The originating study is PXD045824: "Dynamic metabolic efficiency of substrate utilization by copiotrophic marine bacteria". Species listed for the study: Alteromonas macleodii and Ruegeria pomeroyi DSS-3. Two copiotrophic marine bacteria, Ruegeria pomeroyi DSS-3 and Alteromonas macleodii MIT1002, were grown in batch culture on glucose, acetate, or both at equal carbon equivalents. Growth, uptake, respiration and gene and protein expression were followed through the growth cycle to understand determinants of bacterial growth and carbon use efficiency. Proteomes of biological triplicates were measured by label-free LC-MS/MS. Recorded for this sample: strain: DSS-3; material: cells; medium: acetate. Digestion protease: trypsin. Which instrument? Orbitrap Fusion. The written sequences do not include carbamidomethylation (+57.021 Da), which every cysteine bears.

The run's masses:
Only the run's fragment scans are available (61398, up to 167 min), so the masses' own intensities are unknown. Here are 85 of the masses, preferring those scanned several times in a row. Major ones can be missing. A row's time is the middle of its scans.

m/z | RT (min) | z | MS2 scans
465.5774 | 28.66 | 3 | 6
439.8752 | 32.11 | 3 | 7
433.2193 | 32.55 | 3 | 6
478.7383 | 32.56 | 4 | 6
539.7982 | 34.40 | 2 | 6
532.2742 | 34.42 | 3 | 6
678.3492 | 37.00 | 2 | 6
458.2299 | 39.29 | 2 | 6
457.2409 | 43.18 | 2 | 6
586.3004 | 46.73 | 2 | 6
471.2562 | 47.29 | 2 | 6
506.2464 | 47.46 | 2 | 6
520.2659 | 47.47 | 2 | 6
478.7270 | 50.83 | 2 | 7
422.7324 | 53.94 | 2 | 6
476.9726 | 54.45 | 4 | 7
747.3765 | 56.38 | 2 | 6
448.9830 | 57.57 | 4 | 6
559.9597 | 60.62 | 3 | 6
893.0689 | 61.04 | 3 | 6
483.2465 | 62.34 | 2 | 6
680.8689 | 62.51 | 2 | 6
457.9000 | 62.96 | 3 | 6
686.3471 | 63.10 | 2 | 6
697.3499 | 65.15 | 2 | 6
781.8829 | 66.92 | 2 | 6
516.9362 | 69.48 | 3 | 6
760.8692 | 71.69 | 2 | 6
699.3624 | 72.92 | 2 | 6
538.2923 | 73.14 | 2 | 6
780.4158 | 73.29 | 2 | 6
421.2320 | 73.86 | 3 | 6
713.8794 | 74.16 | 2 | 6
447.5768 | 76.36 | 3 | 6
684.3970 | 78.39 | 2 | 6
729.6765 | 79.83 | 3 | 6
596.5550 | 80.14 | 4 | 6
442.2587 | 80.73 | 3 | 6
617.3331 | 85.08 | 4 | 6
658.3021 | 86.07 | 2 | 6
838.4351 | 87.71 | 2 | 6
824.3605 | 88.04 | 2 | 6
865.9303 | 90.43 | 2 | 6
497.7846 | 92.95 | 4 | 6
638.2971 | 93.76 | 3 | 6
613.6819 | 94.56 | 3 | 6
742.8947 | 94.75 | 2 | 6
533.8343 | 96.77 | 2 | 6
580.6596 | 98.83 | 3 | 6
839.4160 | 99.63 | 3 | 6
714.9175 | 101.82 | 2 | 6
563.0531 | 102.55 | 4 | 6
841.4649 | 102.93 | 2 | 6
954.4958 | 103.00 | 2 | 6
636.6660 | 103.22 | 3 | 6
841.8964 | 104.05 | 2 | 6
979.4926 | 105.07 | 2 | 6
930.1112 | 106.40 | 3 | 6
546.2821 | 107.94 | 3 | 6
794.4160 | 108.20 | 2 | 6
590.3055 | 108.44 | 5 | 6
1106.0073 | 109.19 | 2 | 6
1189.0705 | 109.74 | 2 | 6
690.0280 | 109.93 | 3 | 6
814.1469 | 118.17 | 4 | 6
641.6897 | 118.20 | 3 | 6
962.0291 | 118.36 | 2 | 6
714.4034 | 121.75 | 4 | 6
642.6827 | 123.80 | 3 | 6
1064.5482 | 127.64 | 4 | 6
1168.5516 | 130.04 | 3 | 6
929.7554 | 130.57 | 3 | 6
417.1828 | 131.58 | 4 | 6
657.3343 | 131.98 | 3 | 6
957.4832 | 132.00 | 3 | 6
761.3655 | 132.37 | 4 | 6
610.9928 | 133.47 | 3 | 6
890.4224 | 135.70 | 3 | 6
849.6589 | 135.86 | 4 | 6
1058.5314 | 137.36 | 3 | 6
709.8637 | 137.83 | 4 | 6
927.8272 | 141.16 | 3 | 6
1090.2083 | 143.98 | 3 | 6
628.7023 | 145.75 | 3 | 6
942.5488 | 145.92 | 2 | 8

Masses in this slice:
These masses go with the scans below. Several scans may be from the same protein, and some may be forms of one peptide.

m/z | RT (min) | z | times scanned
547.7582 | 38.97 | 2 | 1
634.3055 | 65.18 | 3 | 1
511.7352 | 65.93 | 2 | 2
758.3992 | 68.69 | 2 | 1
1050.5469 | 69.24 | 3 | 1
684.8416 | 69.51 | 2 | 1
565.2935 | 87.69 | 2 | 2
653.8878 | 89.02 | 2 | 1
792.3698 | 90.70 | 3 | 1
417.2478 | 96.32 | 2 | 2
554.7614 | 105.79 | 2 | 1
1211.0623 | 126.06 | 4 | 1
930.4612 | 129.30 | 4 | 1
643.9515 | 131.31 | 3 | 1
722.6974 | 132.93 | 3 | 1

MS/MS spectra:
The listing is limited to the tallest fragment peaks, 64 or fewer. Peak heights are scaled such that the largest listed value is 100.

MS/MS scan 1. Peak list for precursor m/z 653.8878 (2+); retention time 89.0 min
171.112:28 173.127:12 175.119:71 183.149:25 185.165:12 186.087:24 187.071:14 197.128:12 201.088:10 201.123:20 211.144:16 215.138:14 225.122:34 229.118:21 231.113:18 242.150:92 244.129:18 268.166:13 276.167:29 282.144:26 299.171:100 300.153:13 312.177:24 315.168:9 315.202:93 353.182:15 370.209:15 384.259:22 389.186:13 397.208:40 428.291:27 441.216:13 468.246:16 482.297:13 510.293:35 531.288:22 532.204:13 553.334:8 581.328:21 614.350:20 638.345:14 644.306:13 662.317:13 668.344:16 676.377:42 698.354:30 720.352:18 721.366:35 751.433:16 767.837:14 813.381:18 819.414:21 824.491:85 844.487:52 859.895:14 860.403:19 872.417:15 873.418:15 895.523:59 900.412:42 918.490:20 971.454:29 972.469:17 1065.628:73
What each peak is:
b3 299.171
y3 315.202
b2 242.150
y8 824.491
y11 1065.628
y9 895.523
int PLGE 397.208
int PLGEI 510.293
b2-17 225.122
y4 428.291
b3-17 282.144
y2-17 201.123
y6 614.350
int QGIA 370.209
int LGE 300.153
int PLG 268.166
Candidate: IQGIAPLGEIPAK
Certainty: 99%
Likely also present: QFGDTLVEVASDGSIEHR, charge 3, m/z 653.98; its peaks: y1 175.119, y2 312.177, b6 662.317, y6 698.354, y7 813.381, y8 900.412, y9 971.454

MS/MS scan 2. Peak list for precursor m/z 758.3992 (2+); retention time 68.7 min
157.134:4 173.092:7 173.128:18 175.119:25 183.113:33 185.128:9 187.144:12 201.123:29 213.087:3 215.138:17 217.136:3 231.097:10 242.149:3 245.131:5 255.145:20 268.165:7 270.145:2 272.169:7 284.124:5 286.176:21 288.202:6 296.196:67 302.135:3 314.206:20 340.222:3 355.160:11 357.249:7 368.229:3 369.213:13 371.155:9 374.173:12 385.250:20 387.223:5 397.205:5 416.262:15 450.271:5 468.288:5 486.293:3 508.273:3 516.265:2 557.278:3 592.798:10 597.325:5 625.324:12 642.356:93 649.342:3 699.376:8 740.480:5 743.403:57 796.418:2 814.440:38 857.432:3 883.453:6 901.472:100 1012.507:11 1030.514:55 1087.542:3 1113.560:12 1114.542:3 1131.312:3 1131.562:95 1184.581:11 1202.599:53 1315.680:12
What each peak is:
y8 901.472
y10 1131.562
y5 642.356
b3-18 296.196
y6 743.403
y9 1030.514
y11 1202.599
y7 814.440
b2-18 183.113
b2 201.123
y1 175.119
int TLA 286.176
b3 314.206
a2 173.128
int TL 215.138
y3 416.262
y5-17 625.324
y10-18 1113.560
int TL-28 187.144
y12 1315.680
y11-18 1184.581
int PEQ 355.160
y9-18 1012.507
int TE 231.097
y11-18(2+) 592.798
int LA 185.128
int AT 173.092
int TLA-18 268.165
y2 288.202
int ATE-18 284.124
int TLAT 387.223
b6-18 597.325
int LA-28 157.134
y10-18(2+) 557.278
y10-17 1114.542
y12-18(2+) 649.342
int QI 242.149
int ATE 302.135
int TE-18 213.087
b5 486.293
int ATP 270.145
Candidate: VTLATESATPEQIR
Certainty: 90%

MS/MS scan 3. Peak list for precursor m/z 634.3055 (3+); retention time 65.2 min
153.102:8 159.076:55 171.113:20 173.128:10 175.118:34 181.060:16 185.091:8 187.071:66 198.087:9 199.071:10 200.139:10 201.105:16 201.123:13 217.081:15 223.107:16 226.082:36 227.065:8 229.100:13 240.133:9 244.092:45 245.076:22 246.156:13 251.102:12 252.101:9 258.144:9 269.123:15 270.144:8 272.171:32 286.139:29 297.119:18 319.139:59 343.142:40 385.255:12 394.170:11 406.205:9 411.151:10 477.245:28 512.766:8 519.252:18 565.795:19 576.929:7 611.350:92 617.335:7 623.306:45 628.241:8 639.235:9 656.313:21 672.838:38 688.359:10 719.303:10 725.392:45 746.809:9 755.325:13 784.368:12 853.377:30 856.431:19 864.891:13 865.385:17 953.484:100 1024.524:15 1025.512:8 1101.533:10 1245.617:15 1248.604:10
What each peak is:
y1 175.118
y5 656.313
b2 171.113
y4 519.252
y15(2+) 864.891
y6 784.368
y9 1101.533
y10 1248.604
a3 200.139
b2-18 153.102
y15(3+) 576.929
Candidate: AVGNDGHFFGIQHTQDR picked at isotope +2
Certainty: 90%

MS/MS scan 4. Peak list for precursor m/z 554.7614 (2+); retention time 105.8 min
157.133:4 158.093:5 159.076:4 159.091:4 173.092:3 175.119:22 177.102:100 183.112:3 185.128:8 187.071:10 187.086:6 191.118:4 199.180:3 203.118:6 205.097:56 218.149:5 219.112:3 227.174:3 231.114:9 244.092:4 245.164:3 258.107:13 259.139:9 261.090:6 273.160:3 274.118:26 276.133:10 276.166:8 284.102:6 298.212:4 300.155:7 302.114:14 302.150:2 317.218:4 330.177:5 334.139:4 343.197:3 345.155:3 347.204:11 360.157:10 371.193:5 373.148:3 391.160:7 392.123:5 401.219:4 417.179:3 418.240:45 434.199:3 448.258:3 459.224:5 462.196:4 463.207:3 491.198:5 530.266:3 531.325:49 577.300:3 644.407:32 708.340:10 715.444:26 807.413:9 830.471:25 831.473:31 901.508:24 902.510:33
What each peak is:
a2 274.118
b2 302.114
y6 708.340
y7 807.413
b2-18 284.102
y2 218.149
imm(W) 159.091
y3 317.218
y5 577.300
y4 448.258
Candidate: DWVMEMVAK
Certainty: 90%
Likely also present: GFADALIAATR, charge 2, m/z 553.30; its peaks: y1 175.119, b2 205.097, b3 276.133, y2 276.166, y3 347.204, b4 391.160, y4 418.240, b5 462.196, y5 531.325, y6 644.407, y7 715.444, y8 830.471, y9 901.508

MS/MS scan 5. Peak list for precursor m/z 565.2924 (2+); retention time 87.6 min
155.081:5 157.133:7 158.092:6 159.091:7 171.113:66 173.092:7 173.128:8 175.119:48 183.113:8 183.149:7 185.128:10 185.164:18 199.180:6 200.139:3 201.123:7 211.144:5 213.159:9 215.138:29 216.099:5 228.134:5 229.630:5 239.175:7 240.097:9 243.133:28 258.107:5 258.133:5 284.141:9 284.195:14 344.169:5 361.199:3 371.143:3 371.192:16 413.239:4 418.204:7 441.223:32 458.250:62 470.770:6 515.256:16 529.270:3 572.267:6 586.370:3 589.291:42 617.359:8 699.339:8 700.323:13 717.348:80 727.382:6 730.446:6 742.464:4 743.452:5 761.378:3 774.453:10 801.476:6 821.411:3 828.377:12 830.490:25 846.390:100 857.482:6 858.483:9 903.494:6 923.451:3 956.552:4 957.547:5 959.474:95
What each peak is:
y6 846.390
y7 959.474
y5 717.348
b2 171.113
y3 458.250
y1 175.119
y4 589.291
y3-17 441.223
int IE-28 215.138
int IE 243.133
int VI-28 185.164
int IEQ 371.192
b3 284.195
y5-17 700.323
y6-18 828.377
int PW 284.141
int EQ-18 240.097
int VI 213.159
imm(W) 159.091
y1-17 158.092
y4-17 572.267
y2-17 344.169
int EQ 258.107
b4 413.239
y2 361.199
Candidate: AVIEQMPWR
Certainty: 99%

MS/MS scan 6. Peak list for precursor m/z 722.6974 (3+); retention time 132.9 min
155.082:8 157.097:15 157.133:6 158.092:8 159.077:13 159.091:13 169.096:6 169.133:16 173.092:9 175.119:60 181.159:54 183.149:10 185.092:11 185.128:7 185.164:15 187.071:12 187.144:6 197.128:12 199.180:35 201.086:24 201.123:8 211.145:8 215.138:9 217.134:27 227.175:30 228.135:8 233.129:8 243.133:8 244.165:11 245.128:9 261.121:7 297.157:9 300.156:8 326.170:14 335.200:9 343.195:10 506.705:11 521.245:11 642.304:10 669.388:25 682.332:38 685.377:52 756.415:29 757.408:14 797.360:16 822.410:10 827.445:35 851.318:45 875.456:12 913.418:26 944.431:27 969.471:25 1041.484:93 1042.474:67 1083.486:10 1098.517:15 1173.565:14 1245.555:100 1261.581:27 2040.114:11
What each peak is: none
Candidate: no confident match

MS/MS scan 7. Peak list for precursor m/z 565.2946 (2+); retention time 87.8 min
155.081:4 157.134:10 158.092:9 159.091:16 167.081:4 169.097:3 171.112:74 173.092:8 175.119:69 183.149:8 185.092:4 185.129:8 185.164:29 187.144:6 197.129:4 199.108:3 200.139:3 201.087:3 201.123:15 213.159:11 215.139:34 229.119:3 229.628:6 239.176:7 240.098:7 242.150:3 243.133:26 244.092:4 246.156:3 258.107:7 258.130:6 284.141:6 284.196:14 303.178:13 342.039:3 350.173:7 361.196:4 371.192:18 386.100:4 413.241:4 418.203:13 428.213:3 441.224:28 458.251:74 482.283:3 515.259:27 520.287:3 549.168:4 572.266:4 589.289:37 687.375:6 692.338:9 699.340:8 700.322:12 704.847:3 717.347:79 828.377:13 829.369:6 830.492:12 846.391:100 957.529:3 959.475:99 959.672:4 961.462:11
The same precursor as scan 5 and at about the same time. Recurring here: that scan's b4, y1, y2, y3, y4, y5, y6 and y7.
What each peak is:
y6 846.391
y7 959.475
y5 717.347
b2 171.112
y3 458.251
y1 175.119
y4 589.289
int IE-28 215.139
int VI-28 185.164
y3-17 441.224
int IE 243.133
int IEQ 371.192
imm(W) 159.091
b3 284.196
y6-18 828.377
y5-17 700.322
int VI 213.159
y1-17 158.092
int EQ-18 240.098
int EQ 258.107
int PW 284.141
y6-17 829.369
y2 361.196
y4-17 572.266
b4 413.241
Candidate: AVIEQMPWR
Certainty: 99%

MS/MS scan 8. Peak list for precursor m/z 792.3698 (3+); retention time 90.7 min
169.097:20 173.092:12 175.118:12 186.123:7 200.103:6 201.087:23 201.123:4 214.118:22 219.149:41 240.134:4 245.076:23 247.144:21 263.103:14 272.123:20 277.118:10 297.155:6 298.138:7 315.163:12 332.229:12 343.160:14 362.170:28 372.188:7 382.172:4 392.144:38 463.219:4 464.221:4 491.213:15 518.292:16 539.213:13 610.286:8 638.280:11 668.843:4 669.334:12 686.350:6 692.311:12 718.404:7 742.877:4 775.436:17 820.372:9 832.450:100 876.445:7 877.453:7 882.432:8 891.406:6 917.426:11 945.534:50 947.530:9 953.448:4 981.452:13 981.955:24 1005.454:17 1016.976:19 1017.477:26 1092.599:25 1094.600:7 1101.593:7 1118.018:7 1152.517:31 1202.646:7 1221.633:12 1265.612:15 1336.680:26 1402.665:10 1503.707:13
What each peak is:
y10 1152.517
y19(2+) 13C 1017.477
y18(2+) 13C 981.955
b3 214.118
int AAE 272.123
y19(2+) 1016.976
y9 1005.454
y11 1265.612
b4 343.160
y18(2+) 981.452
y13 1503.707
y6 692.311
a4 315.163
y1 175.118
y16(2+) 917.426
y12 1402.665
y7 820.372
a3 186.123
int AGA 200.103
y8 891.406
Candidate: AAAEAGAACVTHLFNAQSQMGNR
Certainty: 99%
Likely also present: VFDEFIGGSLGEGKK, charge 2, m/z 791.91; its peaks: b2 247.144, y3 332.229, b3 362.170, b4 491.213, y5 518.292, b5 638.280, y7 718.404, y9 832.450, y10 945.534, y11 1092.599

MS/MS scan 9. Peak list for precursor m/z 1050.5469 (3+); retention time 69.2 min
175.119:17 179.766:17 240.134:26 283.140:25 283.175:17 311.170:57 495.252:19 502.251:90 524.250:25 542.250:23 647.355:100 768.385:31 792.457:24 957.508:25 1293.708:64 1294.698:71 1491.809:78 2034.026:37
What each peak is: none
Candidate: none found

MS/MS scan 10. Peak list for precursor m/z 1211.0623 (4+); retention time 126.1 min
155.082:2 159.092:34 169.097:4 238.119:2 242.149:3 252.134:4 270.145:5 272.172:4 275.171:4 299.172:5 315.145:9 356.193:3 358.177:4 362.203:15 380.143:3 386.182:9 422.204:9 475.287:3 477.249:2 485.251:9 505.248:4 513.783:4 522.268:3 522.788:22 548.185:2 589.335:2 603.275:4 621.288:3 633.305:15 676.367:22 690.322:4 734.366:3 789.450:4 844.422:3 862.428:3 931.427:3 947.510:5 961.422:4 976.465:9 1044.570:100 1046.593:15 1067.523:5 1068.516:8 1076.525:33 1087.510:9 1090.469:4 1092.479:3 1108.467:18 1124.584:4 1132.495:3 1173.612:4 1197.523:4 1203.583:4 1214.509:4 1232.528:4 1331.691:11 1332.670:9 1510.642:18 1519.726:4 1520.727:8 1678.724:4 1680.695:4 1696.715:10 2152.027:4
What each peak is: none
Candidate: no confident match

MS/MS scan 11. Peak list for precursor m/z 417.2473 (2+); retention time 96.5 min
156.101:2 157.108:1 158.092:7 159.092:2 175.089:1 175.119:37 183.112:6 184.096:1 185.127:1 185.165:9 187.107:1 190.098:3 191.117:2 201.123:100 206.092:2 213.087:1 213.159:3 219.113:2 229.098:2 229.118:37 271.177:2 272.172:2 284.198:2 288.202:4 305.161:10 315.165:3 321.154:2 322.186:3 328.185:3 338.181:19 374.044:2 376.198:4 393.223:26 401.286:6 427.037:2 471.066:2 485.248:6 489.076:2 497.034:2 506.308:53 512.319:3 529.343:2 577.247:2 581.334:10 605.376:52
What each peak is:
a2 201.123
y4 506.308
y5 605.376
y1 175.119
b2 229.118
y3 393.223
y2-17 305.161
int LV-28 185.165
y1-17 158.092
y3-17 376.198
b3 328.185
int LV 213.159
y2 322.186
int VLA 284.198
int AF 219.113
int AF-28 191.117
int LA 185.127
y1-18 157.108
Candidate: DLVLAFR
Certainty: 99%
Likely also present: KGEMMFQILR, charge 3, m/z 418.22; its peaks: y2 288.202, b3 315.165, y3 401.286, y4 529.343, b5 577.247

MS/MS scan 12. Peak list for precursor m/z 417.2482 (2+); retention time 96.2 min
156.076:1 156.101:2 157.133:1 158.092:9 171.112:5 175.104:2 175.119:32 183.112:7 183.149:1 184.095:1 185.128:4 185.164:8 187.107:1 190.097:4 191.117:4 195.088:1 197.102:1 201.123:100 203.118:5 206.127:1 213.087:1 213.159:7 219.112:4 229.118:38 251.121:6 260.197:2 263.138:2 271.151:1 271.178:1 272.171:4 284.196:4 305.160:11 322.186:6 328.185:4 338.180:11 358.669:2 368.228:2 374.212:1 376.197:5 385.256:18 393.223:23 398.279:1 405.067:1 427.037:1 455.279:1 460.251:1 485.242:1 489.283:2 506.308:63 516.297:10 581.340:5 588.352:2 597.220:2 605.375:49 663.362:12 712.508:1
The same precursor as scan 11 and at about the same time. The peaks in common include that scan's b2, b3, y1, y2, y3, y4 and y5.
What each peak is:
a2 201.123
y4 506.308
y5 605.375
b2 229.118
y1 175.119
y3 393.223
y2-17 305.160
y1-17 158.092
int LV-28 185.164
int LV 213.159
y2 322.186
y3-17 376.197
int VLA 284.196
b3 328.185
int AF 219.112
int LA 185.128
int AF-28 191.117
y5-17 588.352
y4-17 489.283
int LA-28 157.133
Candidate: DLVLAFR
Certainty: 99%

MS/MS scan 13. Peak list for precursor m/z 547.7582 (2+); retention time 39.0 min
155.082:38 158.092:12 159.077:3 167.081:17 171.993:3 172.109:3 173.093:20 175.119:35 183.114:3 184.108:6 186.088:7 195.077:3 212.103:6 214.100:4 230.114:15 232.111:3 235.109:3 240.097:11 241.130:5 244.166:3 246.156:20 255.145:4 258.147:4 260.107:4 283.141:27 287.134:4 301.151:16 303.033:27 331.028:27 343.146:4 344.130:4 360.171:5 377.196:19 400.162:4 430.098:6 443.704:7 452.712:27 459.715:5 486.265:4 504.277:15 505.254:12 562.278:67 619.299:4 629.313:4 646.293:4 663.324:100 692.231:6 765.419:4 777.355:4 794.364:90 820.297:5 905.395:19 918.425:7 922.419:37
What each peak is:
y6 663.324
y7 794.364
y5 562.278
b2-18 155.082
y8 922.419
y1 175.119
b3-18 283.141
y8-18(2+) 452.712
b2 173.093
y2 246.156
y8-17 905.395
y3 377.196
b3 301.151
int TQ 230.114
y4 505.254
y1-17 158.092
int GQ 186.088
int TQ-18 212.103
y3-17 360.171
y6-17 646.293
int TGQ 287.134
int QM 260.107
int QM-28 232.111
int TG 159.077
Candidate: ATQMTGQMAR
Certainty: 99%

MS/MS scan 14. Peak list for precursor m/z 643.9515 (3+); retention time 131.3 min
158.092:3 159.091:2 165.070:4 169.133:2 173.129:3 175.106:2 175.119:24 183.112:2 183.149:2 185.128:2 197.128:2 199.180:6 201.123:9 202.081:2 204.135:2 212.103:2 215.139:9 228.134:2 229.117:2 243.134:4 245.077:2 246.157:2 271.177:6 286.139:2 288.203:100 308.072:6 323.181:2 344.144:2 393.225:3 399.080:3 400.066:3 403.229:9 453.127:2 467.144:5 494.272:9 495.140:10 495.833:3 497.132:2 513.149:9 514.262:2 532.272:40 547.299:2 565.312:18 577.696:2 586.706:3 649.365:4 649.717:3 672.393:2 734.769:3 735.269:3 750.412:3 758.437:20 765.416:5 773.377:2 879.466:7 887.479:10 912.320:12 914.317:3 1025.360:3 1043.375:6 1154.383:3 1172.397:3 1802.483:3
What each peak is: none
Candidate: no reliable match

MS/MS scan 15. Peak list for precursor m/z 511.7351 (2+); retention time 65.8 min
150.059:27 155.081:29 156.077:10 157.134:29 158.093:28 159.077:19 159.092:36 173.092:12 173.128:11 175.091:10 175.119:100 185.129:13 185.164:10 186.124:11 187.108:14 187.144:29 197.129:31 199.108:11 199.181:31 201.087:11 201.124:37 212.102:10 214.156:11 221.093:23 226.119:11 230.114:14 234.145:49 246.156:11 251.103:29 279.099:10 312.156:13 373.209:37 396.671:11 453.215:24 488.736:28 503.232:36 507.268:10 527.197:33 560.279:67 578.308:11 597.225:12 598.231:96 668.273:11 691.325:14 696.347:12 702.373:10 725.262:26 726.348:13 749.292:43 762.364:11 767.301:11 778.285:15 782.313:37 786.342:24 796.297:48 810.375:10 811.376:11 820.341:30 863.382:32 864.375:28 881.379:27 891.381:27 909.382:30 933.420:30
What each peak is: none
Candidate: unassigned

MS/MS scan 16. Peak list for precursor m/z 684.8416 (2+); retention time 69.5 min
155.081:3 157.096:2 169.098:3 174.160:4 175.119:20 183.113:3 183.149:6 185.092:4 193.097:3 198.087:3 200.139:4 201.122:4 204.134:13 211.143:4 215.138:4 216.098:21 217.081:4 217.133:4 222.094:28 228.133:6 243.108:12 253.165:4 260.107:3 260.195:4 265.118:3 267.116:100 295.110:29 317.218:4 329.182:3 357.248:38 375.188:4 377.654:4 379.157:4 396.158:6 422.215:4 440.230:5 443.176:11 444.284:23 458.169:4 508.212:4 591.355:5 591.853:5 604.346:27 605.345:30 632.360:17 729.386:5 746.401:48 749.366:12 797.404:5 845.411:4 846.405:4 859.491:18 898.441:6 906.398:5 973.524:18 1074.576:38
What each peak is:
a2 267.116
y7 746.401
y10 1074.576
y3 357.248
b2 295.110
y4 444.284
int TN 216.098
y8 859.491
y9 973.524
y6 632.360
int PL-28 183.149
b3 396.158
int NI 228.133
y2 260.195
int SP 185.092
int PL 211.143
int YTN 379.157
int NI-28 200.139
int TNI 329.182
int YT 265.118
int TN-18 198.087
int SP-28 157.096
Candidate: MYTNINSTSPLK
Certainty: 99%

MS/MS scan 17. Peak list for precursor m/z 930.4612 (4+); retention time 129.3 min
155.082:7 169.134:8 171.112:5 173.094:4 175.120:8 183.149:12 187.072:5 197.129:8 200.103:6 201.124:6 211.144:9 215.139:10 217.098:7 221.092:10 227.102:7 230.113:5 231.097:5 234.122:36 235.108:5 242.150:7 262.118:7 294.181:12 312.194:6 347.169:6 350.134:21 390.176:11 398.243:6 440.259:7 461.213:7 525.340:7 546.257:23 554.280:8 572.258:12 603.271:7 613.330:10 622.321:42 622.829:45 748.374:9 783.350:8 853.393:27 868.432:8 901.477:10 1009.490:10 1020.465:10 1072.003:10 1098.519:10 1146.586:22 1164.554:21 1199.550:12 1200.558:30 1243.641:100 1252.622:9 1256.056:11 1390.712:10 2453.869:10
What each peak is:
y11 1243.641
y11(2+) 622.321
b5 546.257
y10 1146.586
b3 350.134
int PPV 294.181
b2 221.092
y11-18(2+) 613.330
b6 603.271
y4 440.259
int AGL 242.150
int GAT 230.113
Candidate: YGEPVGPSTCTLTESGATDPLTAGLPPVFEAYVGHK
Certainty: 60%
Likely also present: NFQAADDFEDFVHELRPPSPPTEE, charge 3, m/z 929.76; its peaks: b2 262.118, b3 390.176, b4 461.213, y8 853.393, y9 1009.490

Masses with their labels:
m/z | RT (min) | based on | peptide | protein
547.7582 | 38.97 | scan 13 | ATQMTGQMAR | Methyltransferase (Q5LPU9)
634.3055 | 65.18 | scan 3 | AVGNDGHFFGIQHTQDR picked at isotope +2 | Methyltransferase (Q5LPU9)
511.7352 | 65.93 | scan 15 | not assigned | -
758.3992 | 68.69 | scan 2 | VTLATESATPEQIR | nagA
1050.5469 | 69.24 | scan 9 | not assigned | -
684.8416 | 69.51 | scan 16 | MYTNINSTSPLK | Methyltransferase (Q5LPU9)
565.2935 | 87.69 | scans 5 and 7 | AVIEQMPWR | Methyltransferase (Q5LPU9)
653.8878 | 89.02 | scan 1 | IQGIAPLGEIPAK | nagA
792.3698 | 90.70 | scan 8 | AAAEAGAACVTHLFNAQSQMGNR | nagA
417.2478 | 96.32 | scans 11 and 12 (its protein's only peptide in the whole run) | DLVLAFR | ccmB (rests on one peptide)
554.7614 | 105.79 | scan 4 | DWVMEMVAK | Methyltransferase (Q5LPU9)
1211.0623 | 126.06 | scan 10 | not assigned | -
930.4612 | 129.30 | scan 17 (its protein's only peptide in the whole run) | YGEPVGPSTCTLTESGATDPLTAGLPPVFEAYVGHK (uncertain) | Glutamine amidotransferase, class-I (Q5LUI3), if the peptide is right (rests on one peptide)
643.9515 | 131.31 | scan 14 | not assigned | -
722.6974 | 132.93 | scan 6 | not assigned | -

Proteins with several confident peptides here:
- Scans 1, 2 and 8: 3 peptides of N-acetylglucosamine-6-phosphate deacetylase (nagA, Q5LSC4). These scans cover residues 29-41, 169-182 and 205-227 of its 381 residues.
- Scans 3, 4, 5, 7, 13 and 16: 5 peptides of Methyltransferase (SPO2750, Q5LPU9). These scans cover residues 24-32, 93-101, 232-243, 331-340 and 431-447 of its 519 residues.